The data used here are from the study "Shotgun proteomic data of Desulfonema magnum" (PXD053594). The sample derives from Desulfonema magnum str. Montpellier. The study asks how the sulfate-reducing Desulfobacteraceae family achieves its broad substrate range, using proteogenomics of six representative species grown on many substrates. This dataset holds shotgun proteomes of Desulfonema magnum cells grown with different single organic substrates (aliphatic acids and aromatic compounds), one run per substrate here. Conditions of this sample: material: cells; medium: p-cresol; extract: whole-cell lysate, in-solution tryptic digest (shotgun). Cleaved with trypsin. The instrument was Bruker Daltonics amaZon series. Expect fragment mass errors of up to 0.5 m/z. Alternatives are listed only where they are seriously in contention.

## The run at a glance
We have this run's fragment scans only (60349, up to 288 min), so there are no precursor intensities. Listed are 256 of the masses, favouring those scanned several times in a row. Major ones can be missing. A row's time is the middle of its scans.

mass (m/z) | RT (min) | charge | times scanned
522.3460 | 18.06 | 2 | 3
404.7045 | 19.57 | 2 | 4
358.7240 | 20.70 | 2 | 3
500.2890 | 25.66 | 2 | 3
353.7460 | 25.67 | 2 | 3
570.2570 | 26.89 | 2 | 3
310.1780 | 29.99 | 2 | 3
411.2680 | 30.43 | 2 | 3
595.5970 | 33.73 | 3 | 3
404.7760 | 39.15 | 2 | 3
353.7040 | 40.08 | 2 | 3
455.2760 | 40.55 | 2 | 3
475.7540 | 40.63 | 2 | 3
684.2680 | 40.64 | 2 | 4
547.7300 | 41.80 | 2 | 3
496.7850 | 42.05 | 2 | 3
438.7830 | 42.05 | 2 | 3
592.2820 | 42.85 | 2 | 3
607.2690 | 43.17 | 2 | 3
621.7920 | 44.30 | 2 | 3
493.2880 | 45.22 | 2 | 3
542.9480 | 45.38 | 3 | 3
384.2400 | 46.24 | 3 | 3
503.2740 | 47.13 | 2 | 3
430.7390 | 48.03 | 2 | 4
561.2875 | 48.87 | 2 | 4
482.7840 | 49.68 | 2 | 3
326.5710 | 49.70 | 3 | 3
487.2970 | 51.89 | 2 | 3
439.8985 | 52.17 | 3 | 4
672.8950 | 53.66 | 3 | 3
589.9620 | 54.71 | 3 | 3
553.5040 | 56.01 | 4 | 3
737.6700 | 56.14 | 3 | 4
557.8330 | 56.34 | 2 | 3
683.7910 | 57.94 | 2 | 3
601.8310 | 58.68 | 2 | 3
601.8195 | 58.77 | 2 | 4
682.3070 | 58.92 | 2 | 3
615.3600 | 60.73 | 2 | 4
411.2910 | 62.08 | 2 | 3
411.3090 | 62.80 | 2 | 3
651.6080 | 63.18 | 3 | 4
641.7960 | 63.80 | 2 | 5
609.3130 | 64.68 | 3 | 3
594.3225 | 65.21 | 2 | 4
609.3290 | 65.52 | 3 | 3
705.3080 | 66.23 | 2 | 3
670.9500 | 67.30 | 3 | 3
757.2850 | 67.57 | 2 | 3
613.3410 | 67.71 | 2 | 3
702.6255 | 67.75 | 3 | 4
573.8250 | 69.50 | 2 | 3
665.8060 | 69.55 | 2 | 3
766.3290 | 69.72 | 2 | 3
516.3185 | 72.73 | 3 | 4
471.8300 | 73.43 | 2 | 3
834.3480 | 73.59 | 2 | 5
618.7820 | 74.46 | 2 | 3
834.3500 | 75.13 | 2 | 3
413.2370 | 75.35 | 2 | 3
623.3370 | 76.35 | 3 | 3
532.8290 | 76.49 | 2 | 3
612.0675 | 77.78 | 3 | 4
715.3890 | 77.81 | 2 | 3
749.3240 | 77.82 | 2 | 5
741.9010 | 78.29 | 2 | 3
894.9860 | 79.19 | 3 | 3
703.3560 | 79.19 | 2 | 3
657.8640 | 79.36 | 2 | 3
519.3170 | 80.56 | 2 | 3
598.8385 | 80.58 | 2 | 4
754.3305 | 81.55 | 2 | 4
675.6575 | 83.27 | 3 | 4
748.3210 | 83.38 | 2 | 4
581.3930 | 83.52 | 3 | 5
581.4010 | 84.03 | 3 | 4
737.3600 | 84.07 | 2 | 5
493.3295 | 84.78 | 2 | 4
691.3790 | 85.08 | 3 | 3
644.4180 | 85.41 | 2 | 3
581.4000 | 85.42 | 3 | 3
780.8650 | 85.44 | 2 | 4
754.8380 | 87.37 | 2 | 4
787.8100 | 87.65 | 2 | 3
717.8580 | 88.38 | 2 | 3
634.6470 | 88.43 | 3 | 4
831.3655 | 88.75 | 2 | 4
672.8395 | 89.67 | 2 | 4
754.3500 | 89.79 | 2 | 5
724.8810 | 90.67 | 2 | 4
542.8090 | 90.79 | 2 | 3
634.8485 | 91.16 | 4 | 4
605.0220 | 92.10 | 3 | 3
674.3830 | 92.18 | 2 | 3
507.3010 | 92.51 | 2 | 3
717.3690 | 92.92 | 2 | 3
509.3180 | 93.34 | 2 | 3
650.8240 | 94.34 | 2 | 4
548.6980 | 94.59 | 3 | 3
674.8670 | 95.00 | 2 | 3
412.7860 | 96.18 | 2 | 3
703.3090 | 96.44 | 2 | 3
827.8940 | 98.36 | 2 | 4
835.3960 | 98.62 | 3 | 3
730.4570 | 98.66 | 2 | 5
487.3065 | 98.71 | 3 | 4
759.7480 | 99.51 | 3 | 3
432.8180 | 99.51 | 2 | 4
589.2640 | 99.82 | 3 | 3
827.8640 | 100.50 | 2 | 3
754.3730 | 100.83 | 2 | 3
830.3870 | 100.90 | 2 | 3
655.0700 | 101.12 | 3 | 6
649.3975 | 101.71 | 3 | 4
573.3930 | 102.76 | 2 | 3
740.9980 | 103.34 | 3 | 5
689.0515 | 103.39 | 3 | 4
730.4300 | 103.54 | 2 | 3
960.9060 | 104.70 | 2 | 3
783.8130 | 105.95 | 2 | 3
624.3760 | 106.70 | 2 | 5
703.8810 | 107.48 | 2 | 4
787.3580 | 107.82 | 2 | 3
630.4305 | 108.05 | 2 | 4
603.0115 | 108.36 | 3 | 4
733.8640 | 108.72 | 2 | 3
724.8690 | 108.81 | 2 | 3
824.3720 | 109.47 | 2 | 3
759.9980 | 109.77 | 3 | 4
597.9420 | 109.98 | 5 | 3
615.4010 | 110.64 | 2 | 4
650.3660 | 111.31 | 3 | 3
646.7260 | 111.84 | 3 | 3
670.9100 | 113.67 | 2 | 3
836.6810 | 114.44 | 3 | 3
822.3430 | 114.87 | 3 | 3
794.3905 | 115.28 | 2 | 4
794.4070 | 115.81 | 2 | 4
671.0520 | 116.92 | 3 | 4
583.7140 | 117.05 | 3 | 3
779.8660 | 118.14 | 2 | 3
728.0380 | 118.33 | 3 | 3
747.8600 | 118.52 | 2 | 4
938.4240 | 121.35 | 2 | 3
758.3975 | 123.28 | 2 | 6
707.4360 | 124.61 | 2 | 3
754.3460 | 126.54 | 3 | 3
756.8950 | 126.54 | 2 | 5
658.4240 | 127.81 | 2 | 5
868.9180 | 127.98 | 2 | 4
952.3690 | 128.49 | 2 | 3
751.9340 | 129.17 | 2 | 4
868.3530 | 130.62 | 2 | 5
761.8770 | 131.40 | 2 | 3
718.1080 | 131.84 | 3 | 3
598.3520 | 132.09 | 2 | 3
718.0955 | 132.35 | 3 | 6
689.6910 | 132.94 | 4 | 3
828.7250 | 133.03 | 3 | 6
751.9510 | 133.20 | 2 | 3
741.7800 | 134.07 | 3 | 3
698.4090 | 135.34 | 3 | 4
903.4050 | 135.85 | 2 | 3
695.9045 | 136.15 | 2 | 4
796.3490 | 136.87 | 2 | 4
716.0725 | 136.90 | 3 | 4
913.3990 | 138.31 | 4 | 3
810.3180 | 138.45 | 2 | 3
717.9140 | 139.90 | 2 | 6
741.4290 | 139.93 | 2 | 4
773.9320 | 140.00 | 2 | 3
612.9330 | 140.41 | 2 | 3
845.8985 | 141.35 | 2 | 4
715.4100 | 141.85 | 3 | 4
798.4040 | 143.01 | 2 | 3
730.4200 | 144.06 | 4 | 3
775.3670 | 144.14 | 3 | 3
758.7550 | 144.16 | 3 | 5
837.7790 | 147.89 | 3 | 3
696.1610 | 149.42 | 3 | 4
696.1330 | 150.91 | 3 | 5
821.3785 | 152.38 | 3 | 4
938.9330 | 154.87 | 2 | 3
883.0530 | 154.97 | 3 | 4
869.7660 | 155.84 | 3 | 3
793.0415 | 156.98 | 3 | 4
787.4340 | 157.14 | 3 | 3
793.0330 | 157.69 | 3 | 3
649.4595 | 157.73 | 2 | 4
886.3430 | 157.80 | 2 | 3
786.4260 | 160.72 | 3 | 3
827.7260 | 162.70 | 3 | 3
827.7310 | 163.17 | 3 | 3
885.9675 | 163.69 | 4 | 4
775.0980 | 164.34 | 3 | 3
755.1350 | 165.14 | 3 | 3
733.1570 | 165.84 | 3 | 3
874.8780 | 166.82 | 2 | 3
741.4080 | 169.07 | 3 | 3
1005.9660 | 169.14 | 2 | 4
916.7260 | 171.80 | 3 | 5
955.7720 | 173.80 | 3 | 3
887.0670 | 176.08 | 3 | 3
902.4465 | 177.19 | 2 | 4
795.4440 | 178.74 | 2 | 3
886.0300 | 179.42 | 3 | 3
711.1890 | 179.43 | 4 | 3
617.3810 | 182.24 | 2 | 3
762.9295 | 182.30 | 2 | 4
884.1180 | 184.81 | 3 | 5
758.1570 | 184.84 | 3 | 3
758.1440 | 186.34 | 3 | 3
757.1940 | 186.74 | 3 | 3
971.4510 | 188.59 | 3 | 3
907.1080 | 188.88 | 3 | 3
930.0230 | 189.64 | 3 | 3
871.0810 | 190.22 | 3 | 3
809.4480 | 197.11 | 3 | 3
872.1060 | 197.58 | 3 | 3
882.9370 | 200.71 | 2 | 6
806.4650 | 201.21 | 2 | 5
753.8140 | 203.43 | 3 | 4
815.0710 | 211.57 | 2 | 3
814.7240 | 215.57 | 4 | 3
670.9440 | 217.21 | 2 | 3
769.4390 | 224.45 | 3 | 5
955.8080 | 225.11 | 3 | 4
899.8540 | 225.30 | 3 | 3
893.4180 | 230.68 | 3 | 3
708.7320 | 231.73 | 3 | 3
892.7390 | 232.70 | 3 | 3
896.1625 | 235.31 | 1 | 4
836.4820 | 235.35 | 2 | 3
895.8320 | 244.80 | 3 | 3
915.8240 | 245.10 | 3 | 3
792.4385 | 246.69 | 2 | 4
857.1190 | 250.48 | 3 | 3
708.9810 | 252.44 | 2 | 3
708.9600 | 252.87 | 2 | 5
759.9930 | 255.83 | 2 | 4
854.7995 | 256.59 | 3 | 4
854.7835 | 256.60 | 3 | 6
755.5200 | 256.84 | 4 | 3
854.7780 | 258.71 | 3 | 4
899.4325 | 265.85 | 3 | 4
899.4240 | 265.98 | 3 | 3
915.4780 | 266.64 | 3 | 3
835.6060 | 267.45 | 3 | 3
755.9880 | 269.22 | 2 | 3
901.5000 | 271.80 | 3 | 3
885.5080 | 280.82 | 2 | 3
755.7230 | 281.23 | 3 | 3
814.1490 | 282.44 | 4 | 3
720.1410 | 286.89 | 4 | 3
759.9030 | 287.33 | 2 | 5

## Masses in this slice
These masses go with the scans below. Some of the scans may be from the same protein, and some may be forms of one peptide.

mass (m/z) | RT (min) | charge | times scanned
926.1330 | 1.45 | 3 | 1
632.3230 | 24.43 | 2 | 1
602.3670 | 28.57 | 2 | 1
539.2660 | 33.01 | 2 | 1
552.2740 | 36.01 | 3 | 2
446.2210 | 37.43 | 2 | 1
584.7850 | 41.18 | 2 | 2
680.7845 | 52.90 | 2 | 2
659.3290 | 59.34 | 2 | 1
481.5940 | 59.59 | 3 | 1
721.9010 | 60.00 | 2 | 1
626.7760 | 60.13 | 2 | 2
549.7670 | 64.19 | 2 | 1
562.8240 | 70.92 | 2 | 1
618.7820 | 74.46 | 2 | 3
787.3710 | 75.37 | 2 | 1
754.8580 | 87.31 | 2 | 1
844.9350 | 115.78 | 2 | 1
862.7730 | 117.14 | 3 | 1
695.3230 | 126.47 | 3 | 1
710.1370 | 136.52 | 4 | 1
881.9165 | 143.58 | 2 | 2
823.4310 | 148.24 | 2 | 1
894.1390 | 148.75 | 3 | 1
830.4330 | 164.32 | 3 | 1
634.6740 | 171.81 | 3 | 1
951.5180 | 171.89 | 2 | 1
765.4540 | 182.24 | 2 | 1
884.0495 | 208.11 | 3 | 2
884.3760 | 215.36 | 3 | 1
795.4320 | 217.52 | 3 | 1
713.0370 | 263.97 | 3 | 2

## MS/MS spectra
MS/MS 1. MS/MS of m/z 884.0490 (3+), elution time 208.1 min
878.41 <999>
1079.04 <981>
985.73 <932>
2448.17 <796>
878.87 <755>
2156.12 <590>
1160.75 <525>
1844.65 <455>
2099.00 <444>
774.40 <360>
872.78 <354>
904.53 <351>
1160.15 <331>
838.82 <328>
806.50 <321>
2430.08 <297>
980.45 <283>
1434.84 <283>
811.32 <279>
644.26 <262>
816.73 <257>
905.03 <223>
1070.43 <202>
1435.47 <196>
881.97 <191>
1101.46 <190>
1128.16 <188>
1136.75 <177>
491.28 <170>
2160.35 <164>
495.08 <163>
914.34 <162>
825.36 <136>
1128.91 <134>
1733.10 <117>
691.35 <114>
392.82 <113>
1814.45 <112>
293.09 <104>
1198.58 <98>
Proposed sequence: SDEYGQYMELFNHMVDSILAC[+57.0215]K
Probability: 0.99
From: 6-oxocyclohex-1-ene-1-carbonyl-CoA hydratase (oah, A0A975BRH0)
Peak labels:
y4	491.28
y6 +SI	691.35
y7 +D	806.50
y11^2	644.26
y12 +F	1434.84
y13^2 +L	774.40
y14^2 +E	838.82
y15^2 +M	904.53
y16^2 +Y	985.73
y17 +Q	2099.00
y18 +G	2156.12
y19^2 +Y	1160.15
y20 +E	2448.17
y20^3	816.73
b4	495.08
b15	1844.65
b16^2 +D	980.45
y20-H2O	2430.08
b7-H2O	825.36
b10-H2O	1198.58
b19-H2O^2	1128.16
b15-H2O^2 or b15-NH3^2	914.34
parent-H2O^3	878.41

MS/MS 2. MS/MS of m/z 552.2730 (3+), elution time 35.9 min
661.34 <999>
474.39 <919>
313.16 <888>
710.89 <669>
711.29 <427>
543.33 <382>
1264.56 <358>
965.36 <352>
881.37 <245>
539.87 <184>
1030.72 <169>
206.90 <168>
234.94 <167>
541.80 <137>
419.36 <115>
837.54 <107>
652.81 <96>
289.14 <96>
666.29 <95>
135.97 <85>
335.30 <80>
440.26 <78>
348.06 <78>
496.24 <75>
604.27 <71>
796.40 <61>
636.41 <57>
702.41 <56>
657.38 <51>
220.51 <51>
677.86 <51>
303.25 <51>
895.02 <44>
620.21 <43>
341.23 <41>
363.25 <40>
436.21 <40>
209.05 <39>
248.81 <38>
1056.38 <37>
Proposed sequence: AYVGGELKPN[+0.9840]GGAHAGR
Probability: 0.98
From: Sulfite reductase, dissimilatory-type, subunit alpha (dsrA, A0A975GRQ8)
Peak labels:
y3 +AGR	303.25
y4 +H	440.26
y4^2	220.51
y7^2 +GGA	313.16
y9 +PN[+0.9840]	837.54
y9^2	419.36
y10 +K	965.36
y11^2 +L	539.87
y12^2 +E	604.27
y13 +G	1264.56
y14^2 +G	661.34
y15^2 +V	710.89
y15^3	474.39
b2 +AY	234.94
b6^2	289.14
b10	1030.72
a2	206.90
a4	363.25
y14-NH3^2 or y14-H2O^2	652.81
immonium Y	135.97

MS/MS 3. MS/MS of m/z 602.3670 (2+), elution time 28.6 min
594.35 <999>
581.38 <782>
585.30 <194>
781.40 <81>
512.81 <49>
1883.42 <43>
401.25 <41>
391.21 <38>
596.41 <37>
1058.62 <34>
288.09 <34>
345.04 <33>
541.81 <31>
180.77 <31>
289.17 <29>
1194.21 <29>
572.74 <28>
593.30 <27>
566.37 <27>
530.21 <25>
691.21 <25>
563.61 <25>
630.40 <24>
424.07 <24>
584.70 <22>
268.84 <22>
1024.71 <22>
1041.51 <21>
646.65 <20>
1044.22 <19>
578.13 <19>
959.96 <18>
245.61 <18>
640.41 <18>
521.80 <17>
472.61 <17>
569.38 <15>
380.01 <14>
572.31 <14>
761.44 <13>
Proposed sequence: no confident match

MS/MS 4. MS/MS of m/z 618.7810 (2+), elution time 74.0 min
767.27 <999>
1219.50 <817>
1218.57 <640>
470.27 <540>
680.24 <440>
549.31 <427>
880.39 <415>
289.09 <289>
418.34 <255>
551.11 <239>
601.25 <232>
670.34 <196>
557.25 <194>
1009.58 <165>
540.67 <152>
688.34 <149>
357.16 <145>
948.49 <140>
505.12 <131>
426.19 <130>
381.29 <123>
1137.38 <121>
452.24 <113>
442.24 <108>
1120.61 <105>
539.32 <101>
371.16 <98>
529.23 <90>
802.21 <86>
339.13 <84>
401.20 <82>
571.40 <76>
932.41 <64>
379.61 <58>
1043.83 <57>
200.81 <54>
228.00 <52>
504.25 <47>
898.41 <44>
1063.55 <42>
Proposed sequence: VGAELSMMENR
Probability: 0.99
From: Adenylylsulfate reductase, subunit alpha (aprA, A0A975BU68)
Peak labels:
y2 +NR	289.09
y3 +E	418.34
y4 +M	549.31
y5 +M	680.24
y6 +S	767.27
y7 +L	880.39
y8 +E	1009.58
y8^2	505.12
y9^2 +A	540.67
y10 +G	1137.38
b3 +VGA	228.00
b4 +E	357.16
b5 +L	470.27
b6 +S	557.25
b7 +M	688.34
b9 +ME	948.49
y3-NH3	401.20
y9-NH3	1063.55
b4-H2O	339.13
b5-H2O	452.24
b6-H2O	539.32
b7-H2O	670.34
a5	442.24

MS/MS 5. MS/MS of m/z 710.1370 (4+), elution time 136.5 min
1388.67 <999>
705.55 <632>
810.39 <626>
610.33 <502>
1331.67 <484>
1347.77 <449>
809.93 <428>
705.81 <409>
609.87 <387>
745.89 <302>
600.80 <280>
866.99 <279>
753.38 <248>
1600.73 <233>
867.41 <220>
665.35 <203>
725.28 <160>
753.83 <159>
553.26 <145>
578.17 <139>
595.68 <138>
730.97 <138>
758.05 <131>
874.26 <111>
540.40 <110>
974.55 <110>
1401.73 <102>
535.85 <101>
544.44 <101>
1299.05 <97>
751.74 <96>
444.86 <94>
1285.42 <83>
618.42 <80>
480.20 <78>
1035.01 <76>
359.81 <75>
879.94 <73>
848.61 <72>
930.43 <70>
Proposed sequence: AKHETPLLSQLETGPWPSFVSDIKR isolated at M+1
Probability: 0.90
From: Sulfite reductase, dissimilatory-type, subunit alpha (dsrA, A0A975GRQ8)
Peak labels:
y5	618.42
y11	1331.67
y12 +G	1388.67
y13^2 +T	745.89
y14^2 +E	810.39
y14^3	540.40
y15^3 +L	578.17
y16^2 +Q	930.43
y23^3	879.94
b10^2	553.26
b11^2 +L	610.33
b12 +E	1347.77
b14^2 +TG	753.38
y14-H2O	1600.73
b9-H2O^2	480.20
b10-H2O^2	544.44
b12-H2O^2	665.35
y19^3 or b13^2	725.28
parent-H2O^4	705.55

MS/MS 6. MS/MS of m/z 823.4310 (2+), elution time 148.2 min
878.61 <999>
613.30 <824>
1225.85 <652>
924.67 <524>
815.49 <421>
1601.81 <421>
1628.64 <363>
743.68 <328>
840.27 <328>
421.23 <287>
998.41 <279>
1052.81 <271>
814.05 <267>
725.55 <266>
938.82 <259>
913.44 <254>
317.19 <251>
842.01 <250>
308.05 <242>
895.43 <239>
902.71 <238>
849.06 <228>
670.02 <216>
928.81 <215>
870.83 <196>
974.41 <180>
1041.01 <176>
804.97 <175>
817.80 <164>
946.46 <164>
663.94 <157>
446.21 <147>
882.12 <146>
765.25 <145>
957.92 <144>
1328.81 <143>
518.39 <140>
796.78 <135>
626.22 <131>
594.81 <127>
Proposed sequence: FC[+57.0215]LPPESIEDLVAR
Probability: 0.90
From: 4-hydroxybutyryl-CoA dehydratase (dnm_056620, A0A975GQ26)
Peak labels:
y7	815.49
y8 +S	902.71
y11 +PPE	1225.85
y11^2	613.30
y12^2 +L	670.02
b2 +FC[+57.0215]	308.05
b3 +L	421.23
b4 +P	518.39

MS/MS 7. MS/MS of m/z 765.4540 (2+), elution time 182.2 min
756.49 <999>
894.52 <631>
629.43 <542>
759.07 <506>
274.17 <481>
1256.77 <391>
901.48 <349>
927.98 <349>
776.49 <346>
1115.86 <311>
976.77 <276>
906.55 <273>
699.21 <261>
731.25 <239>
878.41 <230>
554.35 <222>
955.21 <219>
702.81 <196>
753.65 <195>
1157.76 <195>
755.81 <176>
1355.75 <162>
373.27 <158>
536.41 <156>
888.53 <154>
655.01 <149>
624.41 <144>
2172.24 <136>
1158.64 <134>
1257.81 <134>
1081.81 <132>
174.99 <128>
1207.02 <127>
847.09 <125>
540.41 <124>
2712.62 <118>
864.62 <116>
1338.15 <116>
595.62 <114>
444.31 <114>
Proposed sequence: IVDLLAEFANAVVR
Probability: 0.99
From: Adenylosuccinate synthetase (purA, A0A975BJN6)
Peak labels:
y1 +R	174.99
y2 +V	274.17
y3 +V	373.27
y4 +A	444.31
y6 +AN	629.43
y7 +F	776.49
b5	554.35
b8 +AEF	901.48
b11 +ANA	1157.76
b12 +V	1256.77
b13 +V	1355.75
y5-H2O	540.41
y8-NH3	888.53
b5-H2O	536.41
parent-H2O^2	756.49
b11 13C	1158.64
b12 13C	1257.81

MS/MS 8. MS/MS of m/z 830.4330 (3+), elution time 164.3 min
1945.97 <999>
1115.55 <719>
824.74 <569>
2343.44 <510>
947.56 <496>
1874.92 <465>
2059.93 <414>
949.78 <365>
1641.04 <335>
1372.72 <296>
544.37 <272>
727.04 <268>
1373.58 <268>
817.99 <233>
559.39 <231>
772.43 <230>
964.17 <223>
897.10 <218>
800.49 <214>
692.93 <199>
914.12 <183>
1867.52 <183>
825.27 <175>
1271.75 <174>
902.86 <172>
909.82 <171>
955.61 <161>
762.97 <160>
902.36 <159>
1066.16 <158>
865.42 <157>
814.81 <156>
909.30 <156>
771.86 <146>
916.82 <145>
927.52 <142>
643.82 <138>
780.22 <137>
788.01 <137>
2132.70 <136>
Proposed sequence: ELHDLDPVVVPGLSAFNAANAVLK
Probability: 0.99
From: Tetrapyrrole methylase (dnm_086630, A0A975GSZ6)
Peak labels:
y5	544.37
y8 +NAA	800.49
y9 +F	947.56
y14	1372.72
b10^2	559.39
b12 +PG	1271.75
b13^2 +L	692.93
b15^2 +SA	771.86
b17^2 +FN	902.86
b18 +A	1874.92
b19 +A	1945.97
b20 +N	2059.93
b21^2 +A	1066.16
b22^2 +V	1115.55
b23 +L	2343.44
b15-H2O^2	762.97
parent-H2O^3	824.74
y14 13C	1373.58

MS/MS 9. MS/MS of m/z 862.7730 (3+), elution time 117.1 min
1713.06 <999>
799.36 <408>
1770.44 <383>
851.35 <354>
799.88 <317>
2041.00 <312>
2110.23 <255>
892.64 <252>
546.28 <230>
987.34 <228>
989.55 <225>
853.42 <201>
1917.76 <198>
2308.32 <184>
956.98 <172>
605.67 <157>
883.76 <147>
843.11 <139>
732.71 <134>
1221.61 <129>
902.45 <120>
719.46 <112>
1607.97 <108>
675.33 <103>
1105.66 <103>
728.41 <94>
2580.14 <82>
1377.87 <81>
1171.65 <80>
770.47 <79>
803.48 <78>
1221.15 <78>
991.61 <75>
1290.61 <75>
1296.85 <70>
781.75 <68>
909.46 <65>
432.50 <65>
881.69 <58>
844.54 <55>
Proposed sequence: FMVVHRDPNISWDSVQENWVK
Probability: 0.99
From: DUF4242 (dnm_073450, A0A975BTC4)
Peak labels:
y3 +WVK	432.50
y4 +N	546.28
y5 +E	675.33
y6 +Q	803.48
y7 +V	902.45
y8 +S	989.55
y10 +WD	1290.61
y11 +S	1377.87
y14^2 +PNI	851.35
y16^2 +RD	987.34
y17 +H	2110.23
y19 +VV	2308.32
b6	770.47
b10^2	605.67
b11 +S	1296.85
b13^2 +WD	799.36
b14^2 +S	843.11
b15^2 +V	892.64
b17 +QE	2041.00
b18^3 +N	719.46
b12-H2O^2	732.71

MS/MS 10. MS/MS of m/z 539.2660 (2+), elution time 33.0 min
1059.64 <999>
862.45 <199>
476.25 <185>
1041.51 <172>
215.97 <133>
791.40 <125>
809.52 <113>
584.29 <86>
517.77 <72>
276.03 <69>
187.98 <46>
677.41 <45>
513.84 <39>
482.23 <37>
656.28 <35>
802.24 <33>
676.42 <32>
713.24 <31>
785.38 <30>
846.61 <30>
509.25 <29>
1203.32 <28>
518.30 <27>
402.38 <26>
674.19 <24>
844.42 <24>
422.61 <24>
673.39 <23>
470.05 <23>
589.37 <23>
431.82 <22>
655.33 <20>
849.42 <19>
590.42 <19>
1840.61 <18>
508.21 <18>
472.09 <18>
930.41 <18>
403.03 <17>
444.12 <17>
Proposed sequence: NTADSLAETR
Probability: 0.99
From: Metal-binding domain-containing protein (dnm_065280, A0A975BS71)
Peak labels:
y2 +TR	276.03
y4 +AE	476.25
y5 +L	589.37
y6 +S	676.42
y7 +D	791.40
y8 +A	862.45
y8^2	431.82
y9^2 +T	482.23
b2 +NT	215.97
b4 +AD	402.38
b7 +SLA	673.39
b8 +E	802.24
y8-H2O	844.42
b5-NH3	472.09
b6-H2O	584.29
b7-H2O	655.33
b7-NH3	656.28
b8-NH3	785.38
a2	187.98

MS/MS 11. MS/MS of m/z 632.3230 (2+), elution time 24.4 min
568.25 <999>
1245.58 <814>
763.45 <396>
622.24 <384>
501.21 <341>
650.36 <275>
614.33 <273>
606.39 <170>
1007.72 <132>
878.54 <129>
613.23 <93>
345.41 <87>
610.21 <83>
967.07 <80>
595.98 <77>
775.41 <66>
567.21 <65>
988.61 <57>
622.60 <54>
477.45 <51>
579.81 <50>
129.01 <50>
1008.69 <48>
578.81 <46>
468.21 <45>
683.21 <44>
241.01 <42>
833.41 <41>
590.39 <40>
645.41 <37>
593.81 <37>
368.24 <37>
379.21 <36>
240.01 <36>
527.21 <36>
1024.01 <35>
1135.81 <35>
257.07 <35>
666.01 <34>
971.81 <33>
Proposed sequence: KKEDLPYNTR
Probability: 0.99
From: Adenylosuccinate synthetase (purA, A0A975BJN6)
Peak labels:
y5	650.36
y6 +L	763.45
y7 +D	878.54
y8 +E	1007.72
y9^2 +K	568.25
b2 +KK	257.07
b4 +ED	501.21
b5 +L	614.33
b8 +PYN	988.61
b2-NH3	240.01
b3-H2O	368.24
y8 13C	1008.69

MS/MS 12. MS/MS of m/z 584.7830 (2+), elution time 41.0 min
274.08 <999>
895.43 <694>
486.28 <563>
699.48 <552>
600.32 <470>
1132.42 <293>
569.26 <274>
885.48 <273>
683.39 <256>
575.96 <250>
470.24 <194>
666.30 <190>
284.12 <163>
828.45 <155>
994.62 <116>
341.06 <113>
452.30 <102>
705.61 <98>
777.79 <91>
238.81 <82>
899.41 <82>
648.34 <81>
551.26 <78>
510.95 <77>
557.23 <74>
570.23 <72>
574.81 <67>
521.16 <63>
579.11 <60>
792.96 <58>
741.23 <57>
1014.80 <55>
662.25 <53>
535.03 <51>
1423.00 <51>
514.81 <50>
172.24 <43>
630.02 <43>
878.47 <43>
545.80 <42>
Proposed sequence: GPEGEVNPDVR
Probability: 0.99
From: Glyoxalase domain-containing protein (dnm_089880, A0A975GT98)
Peak labels:
y2 +VR	274.08
y4 +PD	486.28
y5 +N	600.32
y6 +V	699.48
y7 +E	828.45
y8 +G	885.48
b3 +GPE	284.12
b4 +G	341.06
b5 +E	470.24
b6 +V	569.26
b7 +N	683.39
b9 +PD	895.43
b10 +V	994.62
b5-H2O	452.30
b6-H2O	551.26
b7-NH3	666.30
b9-NH3	878.47
parent-H2O^2	575.96
b6 13C	570.23

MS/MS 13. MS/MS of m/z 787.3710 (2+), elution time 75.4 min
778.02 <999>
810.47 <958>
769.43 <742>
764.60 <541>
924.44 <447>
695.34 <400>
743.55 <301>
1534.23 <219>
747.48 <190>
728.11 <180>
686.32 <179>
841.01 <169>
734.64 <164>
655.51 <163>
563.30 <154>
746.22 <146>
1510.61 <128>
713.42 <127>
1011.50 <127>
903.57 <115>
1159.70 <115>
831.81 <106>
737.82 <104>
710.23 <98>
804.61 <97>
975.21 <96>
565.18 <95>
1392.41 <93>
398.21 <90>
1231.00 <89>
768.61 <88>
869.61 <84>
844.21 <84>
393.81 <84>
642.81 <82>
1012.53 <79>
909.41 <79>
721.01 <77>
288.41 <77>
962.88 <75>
Proposed sequence: ALC[+57.0215]AFSNPTTNSYK
Probability: 0.90
From: Glutamine synthetase (glnA, A0A975GRT3)
Peak labels:
y6	713.42
y7 +P	810.47
y8 +N	924.44
y9 +S	1011.50
b5	563.30
y12-H2O^2	686.32
b4-H2O	398.21
b11-H2O	1159.70
y12^2 or y6-H2O	695.34
parent-H2O^2	778.02
y9 13C	1012.53

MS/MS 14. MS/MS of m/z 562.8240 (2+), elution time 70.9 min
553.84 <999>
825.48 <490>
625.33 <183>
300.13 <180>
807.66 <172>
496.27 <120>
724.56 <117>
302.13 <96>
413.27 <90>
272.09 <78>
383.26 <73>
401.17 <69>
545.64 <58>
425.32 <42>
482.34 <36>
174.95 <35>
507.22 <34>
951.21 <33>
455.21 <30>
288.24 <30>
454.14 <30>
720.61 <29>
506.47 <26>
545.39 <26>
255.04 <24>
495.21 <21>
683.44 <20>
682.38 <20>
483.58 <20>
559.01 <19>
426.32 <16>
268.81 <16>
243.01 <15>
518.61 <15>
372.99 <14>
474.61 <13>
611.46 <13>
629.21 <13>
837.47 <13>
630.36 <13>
Proposed sequence: IWTVEAHLR
Probability: 0.99
From: Adenylylsulfate reductase, subunit alpha (aprA, A0A975BU68)
Peak labels:
y2 +LR	288.24
y3 +H	425.32
y4 +A	496.27
y5 +E	625.33
y6 +V	724.56
y7 +T	825.48
y7^2	413.27
y8^2 +W	506.47
b2 +IW	300.13
b3 +T	401.17
b3-H2O	383.26
b4-H2O	482.34
b6-H2O	682.38
a2	272.09
parent-H2O^2	553.84
y3 13C	426.32

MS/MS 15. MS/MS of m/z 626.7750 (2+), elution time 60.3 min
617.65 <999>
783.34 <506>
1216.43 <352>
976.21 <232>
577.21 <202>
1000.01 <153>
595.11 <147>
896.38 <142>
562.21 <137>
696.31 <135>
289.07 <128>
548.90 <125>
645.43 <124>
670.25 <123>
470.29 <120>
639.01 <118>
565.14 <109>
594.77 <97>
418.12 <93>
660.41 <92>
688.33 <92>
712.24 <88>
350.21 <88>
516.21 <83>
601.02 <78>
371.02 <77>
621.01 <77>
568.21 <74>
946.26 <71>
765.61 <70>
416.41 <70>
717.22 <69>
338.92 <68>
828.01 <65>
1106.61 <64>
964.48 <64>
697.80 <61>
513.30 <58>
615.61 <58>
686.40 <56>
Compared with scan 4, the neutral mass is about 15.99 Da heavier. Shared peaks include that scan's b5, b7, y2 and y3. Moved by the same mass: scan 4's b9 to 964.48, y4 to 565.14, y5 to 696.31, y6 to 783.34, y7 to 896.38.
Proposed sequence: VGAELSMM[+15.9949]ENR
Probability: 0.95
Other candidates: VGAELSM[+15.9949]MENR [0.05]
The doubt is over which residue is modified.
From: Adenylylsulfate reductase, subunit alpha (aprA, A0A975BU68)
Peak labels for the first candidate:
y2 +NR	289.07
y3 +E	418.12
y4 +M[+15.9949]	565.14
y5 +M	696.31
y6 +S	783.34
y7 +L	896.38
y8^2 +E	513.30
y9^2 +A	548.90
y10^2 +G	577.21
b5	470.29
b7 +SM	688.33
b9 +M[+15.9949]E	964.48
y10-H2O^2	568.21
b7-H2O	670.25
b9-H2O	946.26
parent-H2O^2	617.65

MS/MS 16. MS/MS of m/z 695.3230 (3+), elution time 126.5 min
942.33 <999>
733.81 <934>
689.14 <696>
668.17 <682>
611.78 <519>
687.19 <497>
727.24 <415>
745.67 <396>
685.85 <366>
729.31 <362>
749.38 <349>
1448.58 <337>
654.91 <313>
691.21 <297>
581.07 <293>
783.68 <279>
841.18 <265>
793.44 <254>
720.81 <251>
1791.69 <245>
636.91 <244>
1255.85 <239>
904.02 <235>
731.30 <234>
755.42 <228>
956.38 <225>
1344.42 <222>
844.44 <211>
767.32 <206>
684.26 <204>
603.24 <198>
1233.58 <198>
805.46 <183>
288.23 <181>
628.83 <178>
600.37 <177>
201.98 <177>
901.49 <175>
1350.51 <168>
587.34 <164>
Proposed sequence: GNMNTVMLTEEFNEANLR isolated at M+1
Probability: 0.65
Other candidates: GN[+0.9840]MNTVMLTEEFNEANLR [0.15]; GNMN[+0.9840]TVMLTEEFNEANLR [0.05]
The 1 Da shift has two readings: isotope or deamidation.
From: Metal-binding domain-containing protein (dnm_065280, A0A975BS71)
Peak labels for the first candidate:
y2 +LR	288.23
y3^2 +N	201.98
y10^2	611.78
y11^2 +L	668.17
y12^2 +M	733.81
y13^2 +V	783.68
y16^2 +MNT	956.38
b12^2	684.26
b15^2 +NEA	841.18
b6-NH3	600.37
b7-NH3	731.30
b8-NH3	844.44
b12-NH3	1350.51
y10-NH3^2 or y10-H2O^2	603.24
parent-H2O^3	689.14

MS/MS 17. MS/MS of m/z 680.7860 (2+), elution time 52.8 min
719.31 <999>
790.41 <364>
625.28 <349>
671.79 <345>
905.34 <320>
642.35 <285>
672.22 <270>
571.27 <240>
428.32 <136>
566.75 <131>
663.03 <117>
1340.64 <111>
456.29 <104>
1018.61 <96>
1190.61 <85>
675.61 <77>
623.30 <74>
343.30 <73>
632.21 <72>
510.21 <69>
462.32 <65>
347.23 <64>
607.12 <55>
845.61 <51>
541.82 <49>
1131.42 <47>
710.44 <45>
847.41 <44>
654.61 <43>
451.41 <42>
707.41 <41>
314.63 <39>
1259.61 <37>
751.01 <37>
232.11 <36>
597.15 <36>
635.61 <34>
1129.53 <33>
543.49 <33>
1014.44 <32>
Proposed sequence: LDNIDAPC[+57.0215]DDGR
Probability: 0.99
From: Pyruvate:ferredoxin oxidoreductase (por1, A0A975BMI6)
Peak labels:
y2 +GR	232.11
y3 +D	347.23
y4 +D	462.32
y6 +PC[+57.0215]	719.31
y7 +A	790.41
y8 +D	905.34
y9 +I	1018.61
y10^2 +N	566.75
b3 +LDN	343.30
b4 +I	456.29
b5 +D	571.27
b6 +A	642.35
b9 +PC[+57.0215]D	1014.44
b10 +D	1129.53
b6-NH3	625.28
a4	428.32
parent-H2O^2	671.79

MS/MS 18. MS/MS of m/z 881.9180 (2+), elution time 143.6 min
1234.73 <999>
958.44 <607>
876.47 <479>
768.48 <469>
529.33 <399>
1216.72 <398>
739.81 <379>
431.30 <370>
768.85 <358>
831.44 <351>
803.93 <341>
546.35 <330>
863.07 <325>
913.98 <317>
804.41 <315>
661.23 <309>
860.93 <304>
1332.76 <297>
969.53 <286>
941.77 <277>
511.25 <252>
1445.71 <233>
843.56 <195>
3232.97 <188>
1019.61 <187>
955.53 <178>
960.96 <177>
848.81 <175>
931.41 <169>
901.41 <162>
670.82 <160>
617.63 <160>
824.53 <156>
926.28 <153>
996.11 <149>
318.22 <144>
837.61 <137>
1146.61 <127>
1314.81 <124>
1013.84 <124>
Proposed sequence: VGAGPFPSELFDDIGNK
Probability: 0.99
From: Adenylosuccinate synthetase (purA, A0A975BJN6)
Peak labels:
y3 +GNK	318.22
y4 +I	431.30
y5 +D	546.35
y6 +D	661.23
y11	1234.73
y11^2	617.63
y13^2 +PF	739.81
y14^2 +G	768.48
y15^2 +A	803.93
b6	529.33
b10	955.53
b13 +FDD	1332.76
b14 +I	1445.71
b6-H2O	511.25
b9-H2O	824.53

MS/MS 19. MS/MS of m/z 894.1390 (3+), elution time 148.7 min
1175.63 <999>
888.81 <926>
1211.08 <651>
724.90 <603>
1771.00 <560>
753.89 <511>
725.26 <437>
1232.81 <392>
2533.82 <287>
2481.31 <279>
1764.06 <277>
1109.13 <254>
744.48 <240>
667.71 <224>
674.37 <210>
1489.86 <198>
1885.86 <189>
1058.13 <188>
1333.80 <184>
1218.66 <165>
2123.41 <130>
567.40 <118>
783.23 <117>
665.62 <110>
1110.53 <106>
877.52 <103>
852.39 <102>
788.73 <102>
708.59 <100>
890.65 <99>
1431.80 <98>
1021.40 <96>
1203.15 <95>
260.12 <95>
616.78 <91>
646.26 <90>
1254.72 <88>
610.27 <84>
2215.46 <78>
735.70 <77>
Proposed sequence: AKHETPLLSQLETGPWPSFVSDIK
Probability: 0.99
From: Sulfite reductase, dissimilatory-type, subunit alpha (dsrA, A0A975GRQ8)
Peak labels:
y2 +IK	260.12
y6	708.59
y10	1175.63
y11 +G	1232.81
y11^2	616.78
y12 +T	1333.80
y12^2	667.71
y14^2 +LE	788.73
y15^2 +Q	852.39
y20	2215.46
y22 +HE	2481.31
b5	567.40
b8 +PLL	890.65
b11 +SQL	1218.66
b11^2	610.27
b12^2 +E	674.37
b13^2 +T	724.90
b14^2 +G	753.89
b17 +PWP	1885.86
b20^2 +SFV	1110.53
b22^2 +SD	1211.08
b6-H2O	646.26
b12-H2O^2	665.62
b13-NH3	1431.80
b14-H2O^2	744.48
b16-H2O	1771.00

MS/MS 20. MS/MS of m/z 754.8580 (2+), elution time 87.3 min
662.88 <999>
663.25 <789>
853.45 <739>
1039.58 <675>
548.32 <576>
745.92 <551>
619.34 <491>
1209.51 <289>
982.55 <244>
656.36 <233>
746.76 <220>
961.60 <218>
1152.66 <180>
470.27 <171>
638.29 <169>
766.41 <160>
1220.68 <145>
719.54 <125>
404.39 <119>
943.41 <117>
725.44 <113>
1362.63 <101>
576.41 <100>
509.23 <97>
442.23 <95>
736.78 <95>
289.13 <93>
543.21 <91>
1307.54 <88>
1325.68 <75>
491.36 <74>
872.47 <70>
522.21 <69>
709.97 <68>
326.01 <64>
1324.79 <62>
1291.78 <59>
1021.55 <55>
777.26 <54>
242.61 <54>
Proposed sequence: ALN[+0.9840]GLGESFAGSDAAK
Probability: 0.98
From: Adenylylsulfate reductase, subunit alpha (aprA, A0A975BU68)
Peak labels:
y3 +AAK	289.13
y4 +D	404.39
y5 +S	491.36
y6 +G	548.32
y7 +A	619.34
y8 +F	766.41
y9 +S	853.45
y10 +E	982.55
y11 +G	1039.58
y12 +L	1152.66
y13 +G	1209.51
y14 +N[+0.9840]	1324.79
y14^2	662.88
y15^2 +L	719.54
b5	470.27
b7 +GE	656.36
b10 +SFA	961.60
b13 +GSD	1220.68
b14 +A	1291.78
b15 +A	1362.63
y11-H2O	1021.55
y14-NH3	1307.54
b6-H2O	509.23
b7-H2O	638.29
b8-H2O	725.44
b9-H2O	872.47
b10-H2O	943.41
a5	442.23
parent-H2O^2	745.92

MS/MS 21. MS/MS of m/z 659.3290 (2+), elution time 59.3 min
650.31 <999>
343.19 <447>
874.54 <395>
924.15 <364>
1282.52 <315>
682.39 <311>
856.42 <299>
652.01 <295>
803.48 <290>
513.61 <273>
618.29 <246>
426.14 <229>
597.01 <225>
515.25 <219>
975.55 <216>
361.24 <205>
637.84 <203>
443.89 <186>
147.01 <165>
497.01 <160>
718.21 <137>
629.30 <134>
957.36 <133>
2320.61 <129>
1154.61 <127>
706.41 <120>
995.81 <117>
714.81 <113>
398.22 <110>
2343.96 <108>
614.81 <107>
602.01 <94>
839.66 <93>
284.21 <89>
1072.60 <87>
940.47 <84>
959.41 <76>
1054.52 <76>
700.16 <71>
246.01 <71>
Proposed sequence: NDLTANAGVTDVK
Probability: 0.99
From: 4-hydroxybutyryl-CoA dehydratase (dnm_056620, A0A975GQ26)
Peak labels:
y1 +K	147.01
y2 +V	246.01
y3 +D	361.24
y6 +GVT	618.29
y8 +NA	803.48
y9 +A	874.54
y10 +T	975.55
b3 +NDL	343.19
b5 +TA	515.25
b6 +N	629.30
b7 +A	700.16
b9 +GV	856.42
b10 +T	957.36
b11 +D	1072.60
b4-H2O	426.14
b7-H2O	682.39
b10-NH3	940.47
b11-H2O	1054.52
b12-NH3	1154.61
parent-H2O^2	650.31

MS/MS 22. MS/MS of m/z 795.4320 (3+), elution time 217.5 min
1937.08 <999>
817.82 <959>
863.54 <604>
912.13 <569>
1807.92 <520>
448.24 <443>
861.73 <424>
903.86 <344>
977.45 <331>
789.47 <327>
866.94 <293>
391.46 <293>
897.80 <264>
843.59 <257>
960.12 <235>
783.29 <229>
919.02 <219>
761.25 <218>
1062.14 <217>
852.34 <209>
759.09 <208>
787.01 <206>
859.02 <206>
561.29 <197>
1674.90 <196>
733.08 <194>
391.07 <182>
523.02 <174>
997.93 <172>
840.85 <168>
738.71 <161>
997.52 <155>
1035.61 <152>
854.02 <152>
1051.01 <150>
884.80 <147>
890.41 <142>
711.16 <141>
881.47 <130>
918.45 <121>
Proposed sequence: GIINPIAAISSAQLMLETLGEDK
Probability: 0.90
From: 3-isopropylmalate dehydrogenase (dnm_006180, A0A975BF65)
Peak labels:
y3 +EDK	391.07
y4 +G	448.24
y5 +L	561.29
y9	1035.61
y14^2	761.25
y15^2 +I	817.82
y20^2	1051.01
b9	863.54
b17^2	861.73
b19 +TL	1937.08
b20^2 +G	997.93
b21^2 +E	1062.14
b18-H2O^2	903.86
b19-H2O^2	960.12
parent-H2O^3	789.47

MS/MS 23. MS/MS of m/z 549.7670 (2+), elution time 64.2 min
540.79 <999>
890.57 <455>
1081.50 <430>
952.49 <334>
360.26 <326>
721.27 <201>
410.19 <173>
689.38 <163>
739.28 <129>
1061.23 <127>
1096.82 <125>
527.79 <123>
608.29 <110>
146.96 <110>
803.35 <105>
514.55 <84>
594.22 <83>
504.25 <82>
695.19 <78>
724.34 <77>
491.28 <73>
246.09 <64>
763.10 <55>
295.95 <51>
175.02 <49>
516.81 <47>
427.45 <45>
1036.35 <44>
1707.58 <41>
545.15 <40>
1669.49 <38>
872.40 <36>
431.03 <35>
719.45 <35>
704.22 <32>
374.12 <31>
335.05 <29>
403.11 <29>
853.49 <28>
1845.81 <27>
Proposed sequence: [-17.0265]-QPSGGPTMNVK
Probability: 0.99
From: Formate-tetrahydrofolate ligase (fhs, A0A975BTN9)
Peak labels:
y1 +K	146.96
y2 +V	246.09
y3 +N	360.26
y4 +M	491.28
y6 +PT	689.38
y8 +GG	803.35
y9 +S	890.57
b5	410.19
b7 +PT	608.29
b8 +M	739.28
b9 +N	853.49
b10 +V	952.49
y9-H2O	872.40
b4-H2O	335.05
b8-H2O	721.27
parent-H2O^2	540.79

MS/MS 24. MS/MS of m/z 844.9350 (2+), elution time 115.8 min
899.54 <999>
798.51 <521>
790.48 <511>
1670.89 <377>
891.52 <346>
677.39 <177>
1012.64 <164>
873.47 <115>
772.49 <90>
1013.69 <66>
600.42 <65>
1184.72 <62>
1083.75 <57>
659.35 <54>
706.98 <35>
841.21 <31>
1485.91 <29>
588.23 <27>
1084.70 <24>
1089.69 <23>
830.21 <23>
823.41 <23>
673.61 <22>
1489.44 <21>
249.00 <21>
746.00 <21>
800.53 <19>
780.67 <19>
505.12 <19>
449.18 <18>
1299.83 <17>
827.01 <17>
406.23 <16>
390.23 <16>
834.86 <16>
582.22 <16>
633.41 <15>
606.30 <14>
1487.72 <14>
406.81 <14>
Proposed sequence: YIEVTAITPTPLGEGK
Probability: 0.99
From: Formate-tetrahydrofolate ligase (fhs, A0A975BTN9)
Peak labels:
y4	390.23
y6 +PL	600.42
y8 +PT	798.51
y9 +T	899.54
y10 +I	1012.64
y11 +A	1083.75
y12 +T	1184.72
y14^2 +EV	706.98
b3 +YIE	406.23
b6 +VTA	677.39
b7 +I	790.48
b8 +T	891.52
b10 +PT	1089.69
b12 +PL	1299.83
b14 +GE	1485.91
b5-H2O	588.23
b6-H2O	659.35
b7-H2O	772.49
b8-H2O	873.47
y10 13C	1013.69
y11 13C	1084.70

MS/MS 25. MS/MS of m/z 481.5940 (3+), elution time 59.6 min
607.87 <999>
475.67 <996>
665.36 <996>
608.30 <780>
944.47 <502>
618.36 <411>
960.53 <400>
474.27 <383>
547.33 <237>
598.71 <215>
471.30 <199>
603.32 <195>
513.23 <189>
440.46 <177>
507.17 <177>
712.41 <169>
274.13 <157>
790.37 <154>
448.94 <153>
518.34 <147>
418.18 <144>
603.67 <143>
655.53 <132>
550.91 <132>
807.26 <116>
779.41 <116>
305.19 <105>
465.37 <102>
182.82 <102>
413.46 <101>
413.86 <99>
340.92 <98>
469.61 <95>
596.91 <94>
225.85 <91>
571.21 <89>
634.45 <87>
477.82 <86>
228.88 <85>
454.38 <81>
Proposed sequence: LDNKPGSLAEIASK
Probability: 0.99
From: Amino acid-binding ACT domain protein (dnm_036570, A0A975BMB4)
Peak labels:
y3 +ASK	305.19
y4 +I	418.18
y5 +E	547.33
y5^2	274.13
y6 +A	618.36
y11^2	550.91
y12^2 +N	607.87
y13^2 +D	665.36
b4	471.30
b7 +PGS	712.41
b8^2 +L	413.46
b9^2 +A	448.94
b10^2 +E	513.23
y10-H2O^2	477.82
parent-H2O^3	475.67

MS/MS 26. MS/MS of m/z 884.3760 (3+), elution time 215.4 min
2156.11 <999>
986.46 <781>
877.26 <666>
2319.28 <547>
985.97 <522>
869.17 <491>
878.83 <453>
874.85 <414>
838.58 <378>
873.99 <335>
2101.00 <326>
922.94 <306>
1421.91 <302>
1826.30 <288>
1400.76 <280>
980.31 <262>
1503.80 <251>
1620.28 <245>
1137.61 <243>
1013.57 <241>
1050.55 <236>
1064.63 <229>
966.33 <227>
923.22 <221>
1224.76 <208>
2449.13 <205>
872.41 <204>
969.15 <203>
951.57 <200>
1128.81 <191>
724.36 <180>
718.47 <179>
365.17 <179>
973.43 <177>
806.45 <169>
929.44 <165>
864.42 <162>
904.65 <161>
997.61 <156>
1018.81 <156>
Proposed sequence: SDEYGQYMELFN[+0.9840]HMVDSILAC[+57.0215]K
Probability: 0.70
Other candidates: SDEYGQ[+0.9840]YMELFNHMVDSILAC[+57.0215]K [0.15]; another sequence or form [0.15]
The doubt is over which residue is modified.
From: 6-oxocyclohex-1-ene-1-carbonyl-CoA hydratase (oah, A0A975BRH0), if the peptide is right
Peak labels for the first candidate:
y7	806.45
y12^2	718.47
y15^2 +MEL	904.65
y16^2 +Y	986.46
y17^2 +Q	1050.55
y20 +EYG	2449.13
y20^2	1224.76
b14^2	873.99
b15^2 +V	922.94
b19^2	1137.61
parent-H2O^3	878.83

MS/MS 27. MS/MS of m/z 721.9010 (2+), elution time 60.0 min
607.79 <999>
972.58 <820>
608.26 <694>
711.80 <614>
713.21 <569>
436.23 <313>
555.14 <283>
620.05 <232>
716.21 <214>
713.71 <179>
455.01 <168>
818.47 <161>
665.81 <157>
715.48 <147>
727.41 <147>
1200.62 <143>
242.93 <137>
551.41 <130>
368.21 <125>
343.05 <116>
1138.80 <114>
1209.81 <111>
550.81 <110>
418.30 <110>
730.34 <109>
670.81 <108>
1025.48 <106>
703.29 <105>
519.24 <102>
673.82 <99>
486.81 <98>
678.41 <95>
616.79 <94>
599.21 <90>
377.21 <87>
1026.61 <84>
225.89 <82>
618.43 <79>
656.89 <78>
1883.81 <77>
The same neutral mass as scan 25, in a different charge state and at about the same time. Recurring here: scan 25's y4, y6, y11^2, y12^2 and y13^2.
Proposed sequence: LDNKPGSLAEIASK
Probability: 0.99
From: Amino acid-binding ACT domain protein (dnm_036570, A0A975BMB4)
Peak labels:
y4	418.30
y6 +AE	618.43
y8 +SL	818.47
y10 +PG	972.58
y10^2	486.81
y11^2 +K	550.81
y12^2 +N	607.79
y13^2 +D	665.81
b3 +LDN	343.05
b10	1025.48
b11 +I	1138.80
b12 +A	1209.81
b5-NH3	551.41
parent-H2O^2	713.21
b10 13C	1026.61

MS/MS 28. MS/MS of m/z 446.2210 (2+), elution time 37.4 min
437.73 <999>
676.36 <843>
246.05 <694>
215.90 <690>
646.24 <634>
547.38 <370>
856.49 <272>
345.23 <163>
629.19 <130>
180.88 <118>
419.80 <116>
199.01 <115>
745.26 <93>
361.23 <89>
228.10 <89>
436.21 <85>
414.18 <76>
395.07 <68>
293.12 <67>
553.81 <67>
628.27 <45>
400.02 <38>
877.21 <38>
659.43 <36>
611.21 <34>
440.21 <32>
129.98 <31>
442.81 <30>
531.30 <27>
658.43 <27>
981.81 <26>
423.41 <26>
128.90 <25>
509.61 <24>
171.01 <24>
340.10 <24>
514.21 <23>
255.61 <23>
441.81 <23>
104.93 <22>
Proposed sequence: SQEWDVK
Probability: 0.98
From: Adenylylsulfate reductase, subunit alpha (aprA, A0A975BU68)
Peak labels:
y2 +VK	246.05
y3 +D	361.23
y4 +W	547.38
y5 +E	676.36
b2 +SQ	215.90
b3 +E	345.23
b4 +W	531.30
b5 +D	646.24
b6 +V	745.26
y1-NH3	129.98
y2-H2O	228.10
y5-H2O	658.43
y5-NH3	659.43
b2-NH3	199.01
b4-NH3	514.21
b5-H2O	628.27
b5-NH3	629.19

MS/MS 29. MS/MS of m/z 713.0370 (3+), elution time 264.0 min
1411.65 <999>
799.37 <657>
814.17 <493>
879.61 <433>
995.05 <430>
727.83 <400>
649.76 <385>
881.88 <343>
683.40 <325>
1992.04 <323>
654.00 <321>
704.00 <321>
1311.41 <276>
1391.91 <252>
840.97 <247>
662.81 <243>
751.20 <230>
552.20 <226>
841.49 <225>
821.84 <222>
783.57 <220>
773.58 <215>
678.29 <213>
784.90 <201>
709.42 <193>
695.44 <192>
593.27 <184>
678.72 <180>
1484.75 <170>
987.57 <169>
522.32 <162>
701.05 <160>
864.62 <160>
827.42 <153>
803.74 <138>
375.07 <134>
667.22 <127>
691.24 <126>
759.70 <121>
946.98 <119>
Proposed sequence: EVDILIVGGGMAAC[+57.0215]GTAFEVK
Probability: 0.90
From: Adenylylsulfate reductase, subunit alpha (aprA, A0A975BU68)
Peak labels:
y3 +EVK	375.07
y4 +F	522.32
y5 +A	593.27
y7 +GT	751.20
y13^2	649.76
y14^2 +G	678.29
y15^2 +V	727.83
y17^2 +LI	840.97
b6	683.40
b18^2	881.88
b5-H2O	552.20
b17-H2O^2	799.37

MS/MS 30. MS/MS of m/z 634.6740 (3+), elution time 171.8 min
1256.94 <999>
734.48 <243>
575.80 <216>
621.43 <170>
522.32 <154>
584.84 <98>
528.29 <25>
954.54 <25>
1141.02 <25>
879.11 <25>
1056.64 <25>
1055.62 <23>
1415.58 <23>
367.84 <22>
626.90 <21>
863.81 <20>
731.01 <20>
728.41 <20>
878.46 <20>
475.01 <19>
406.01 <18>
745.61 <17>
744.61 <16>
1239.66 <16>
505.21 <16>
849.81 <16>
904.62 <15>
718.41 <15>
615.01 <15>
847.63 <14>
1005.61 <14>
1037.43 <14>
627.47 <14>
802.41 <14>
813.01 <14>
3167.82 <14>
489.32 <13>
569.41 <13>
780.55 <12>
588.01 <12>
Proposed sequence: APILDGAQMGTLIVPFMK
Probability: 0.90
From: Sulfite reductase, dissimilatory-type, subunit alpha (dsrA, A0A975GRQ8)
Peak labels:
y4	522.32
y5 +V	621.43
y6 +I	734.48
y6^2	367.84
y7 +L	847.63
y9 +GT	1005.61
b10	954.54
b11 +T	1055.62
b11^2	528.29
b12^2 +L	584.84
b12-H2O^2	575.80

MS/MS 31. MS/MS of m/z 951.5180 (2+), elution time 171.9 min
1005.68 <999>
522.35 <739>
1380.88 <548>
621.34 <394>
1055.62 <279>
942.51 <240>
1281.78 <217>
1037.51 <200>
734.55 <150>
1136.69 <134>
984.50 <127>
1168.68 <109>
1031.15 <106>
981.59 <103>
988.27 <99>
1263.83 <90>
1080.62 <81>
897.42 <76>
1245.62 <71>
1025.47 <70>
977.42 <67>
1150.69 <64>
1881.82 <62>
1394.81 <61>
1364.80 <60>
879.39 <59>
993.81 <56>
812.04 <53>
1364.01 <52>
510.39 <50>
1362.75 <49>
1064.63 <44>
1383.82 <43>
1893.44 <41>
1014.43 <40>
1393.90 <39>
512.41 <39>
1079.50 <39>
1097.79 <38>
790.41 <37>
Same neutral mass as scan 30, at another charge and at about the same time. Recurring here: scan 30's b11, y4, y5, y6 and y9.
Proposed sequence: APILDGAQMGTLIVPFMK
Probability: 0.90
From: Sulfite reductase, dissimilatory-type, subunit alpha (dsrA, A0A975GRQ8)
Peak labels:
y4	522.35
y5 +V	621.34
y6 +I	734.55
y9 +GTL	1005.68
y10 +M	1136.69
b5	510.39
b9	897.42
b11 +GT	1055.62
b12 +L	1168.68
b13 +I	1281.78
b14 +V	1380.88
b9-H2O	879.39
b11-H2O	1037.51
b12-H2O	1150.69
b13-H2O	1263.83
b14-H2O	1362.75
parent-H2O^2	942.51

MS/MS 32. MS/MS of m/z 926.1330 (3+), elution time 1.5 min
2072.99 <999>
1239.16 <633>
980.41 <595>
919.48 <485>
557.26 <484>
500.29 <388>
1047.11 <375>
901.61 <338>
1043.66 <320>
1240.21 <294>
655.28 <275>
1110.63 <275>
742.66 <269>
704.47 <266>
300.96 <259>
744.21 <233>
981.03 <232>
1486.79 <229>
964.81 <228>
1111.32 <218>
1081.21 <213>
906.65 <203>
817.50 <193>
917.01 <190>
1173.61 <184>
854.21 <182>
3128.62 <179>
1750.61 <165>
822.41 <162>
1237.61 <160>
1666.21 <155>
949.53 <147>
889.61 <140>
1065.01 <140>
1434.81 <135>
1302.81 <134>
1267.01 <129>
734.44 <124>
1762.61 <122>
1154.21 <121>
Proposed sequence: VAGGQEIGMAC[+57.0215]DLAISSDLAIFGQAGPK
Probability: 0.90
From: 6-oxocyclohex-1-ene-1-carbonyl-CoA hydratase (oah, A0A975BRH0)
Peak labels:
y3 +GPK	300.96
y5 +QA	500.29
y6 +G	557.26
y7 +F	704.47
y8 +I	817.50
b7	655.28
b13	1302.81
b15 +AI	1486.79
b15^2	744.21
b20^2	980.41
b21 +I	2072.99
b22^2 +F	1110.63
b26^2	1267.01
y23-H2O^2	1173.61
y24-H2O^2	1237.61

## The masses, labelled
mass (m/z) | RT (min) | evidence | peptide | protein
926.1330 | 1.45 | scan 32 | VAGGQEIGMAC[+57.0215]DLAISSDLAIFGQAGPK | oah
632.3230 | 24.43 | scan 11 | KKEDLPYNTR | purA
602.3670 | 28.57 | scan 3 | unknown | -
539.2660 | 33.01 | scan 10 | NTADSLAETR | Metal-binding domain-containing protein (A0A975BS71)
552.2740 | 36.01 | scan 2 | AYVGGELKPN[+0.9840]GGAHAGR | dsrA
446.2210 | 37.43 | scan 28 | SQEWDVK | aprA
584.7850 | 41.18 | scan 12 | GPEGEVNPDVR | Glyoxalase domain-containing protein (A0A975GT98)
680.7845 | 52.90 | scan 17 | LDNIDAPC[+57.0215]DDGR | por1
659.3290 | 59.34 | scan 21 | NDLTANAGVTDVK | 4-hydroxybutyryl-CoA dehydratase (A0A975GQ26)
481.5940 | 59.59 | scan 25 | LDNKPGSLAEIASK | Amino acid-binding ACT domain protein (A0A975BMB4)
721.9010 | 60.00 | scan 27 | LDNKPGSLAEIASK | Amino acid-binding ACT domain protein (A0A975BMB4)
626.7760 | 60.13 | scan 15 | VGAELSMM[+15.9949]ENR (site uncertain) | aprA
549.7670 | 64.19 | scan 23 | [-17.0265]-QPSGGPTMNVK | fhs
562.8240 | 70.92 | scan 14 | IWTVEAHLR | aprA
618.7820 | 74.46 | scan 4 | VGAELSMMENR | aprA
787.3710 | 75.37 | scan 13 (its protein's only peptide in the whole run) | ALC[+57.0215]AFSNPTTNSYK | glnA (rests on one peptide)
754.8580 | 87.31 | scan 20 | ALN[+0.9840]GLGESFAGSDAAK | aprA
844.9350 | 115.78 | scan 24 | YIEVTAITPTPLGEGK | fhs
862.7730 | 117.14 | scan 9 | FMVVHRDPNISWDSVQENWVK | DUF4242 (A0A975BTC4)
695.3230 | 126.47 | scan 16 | GNMNTVMLTEEFNEANLR isolated at M+1 (uncertain) | Metal-binding domain-containing protein (A0A975BS71)
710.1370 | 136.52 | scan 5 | AKHETPLLSQLETGPWPSFVSDIKR isolated at M+1 | dsrA
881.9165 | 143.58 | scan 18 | VGAGPFPSELFDDIGNK | purA
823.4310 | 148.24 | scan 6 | FC[+57.0215]LPPESIEDLVAR | 4-hydroxybutyryl-CoA dehydratase (A0A975GQ26)
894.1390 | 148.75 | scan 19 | AKHETPLLSQLETGPWPSFVSDIK | dsrA
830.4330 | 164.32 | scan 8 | ELHDLDPVVVPGLSAFNAANAVLK | Tetrapyrrole methylase (A0A975GSZ6)
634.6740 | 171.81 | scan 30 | APILDGAQMGTLIVPFMK | dsrA
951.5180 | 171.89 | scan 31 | APILDGAQMGTLIVPFMK | dsrA
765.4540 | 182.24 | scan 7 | IVDLLAEFANAVVR | purA
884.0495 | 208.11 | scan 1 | SDEYGQYMELFNHMVDSILAC[+57.0215]K | oah
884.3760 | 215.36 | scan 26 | SDEYGQYMELFN[+0.9840]HMVDSILAC[+57.0215]K (uncertain) | oah, if the peptide is right
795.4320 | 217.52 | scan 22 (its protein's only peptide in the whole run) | GIINPIAAISSAQLMLETLGEDK | 3-isopropylmalate dehydrogenase (A0A975BF65) (rests on one peptide)
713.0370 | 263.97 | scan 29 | EVDILIVGGGMAAC[+57.0215]GTAFEVK | aprA

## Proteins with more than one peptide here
- Scans 1 and 32: 2 peptides of 6-oxocyclohex-1-ene-1-carbonyl-CoA hydratase (oah, A0A975BRH0). These scans cover residues 118-139 and 151-178 of its 381 residues. Scan 26 may belong here too.
- Scans 2, 5, 19, 30 and 31: 4 peptides of Sulfite reductase, dissimilatory-type, subunit alpha (dsrA, A0A975GRQ8). These scans cover residues 2-26, 253-269 and 333-350 of its 438 residues.
- Scans 4, 14, 15, 20, 28 and 29: 5 peptides of Adenylylsulfate reductase, subunit alpha (aprA, A0A975BU68). These scans cover residues 23-43, 262-272, 296-311, 596-604 and 643-649 of its 660 residues.
- Scans 6 and 21: 2 peptides of 4-hydroxybutyryl-CoA dehydratase (dnm_056620, A0A975GQ26). These scans cover residues 73-86 and 142-154 of its 478 residues.
- Scans 7, 11 and 18: 3 peptides of Adenylosuccinate synthetase (purA, A0A975BJN6). These scans cover residues 19-32, 273-289 and 386-395 of its 429 residues.
- Scans 10 and 16: 2 peptides of Metal-binding domain-containing protein (dnm_065280, A0A975BS71). These scans cover residues 72-99 of its 166 residues.
- Scans 23 and 24: 2 peptides of Formate-tetrahydrofolate ligase (fhs, A0A975BTN9). These scans cover residues 64-79 and 103-113 of its 587 residues.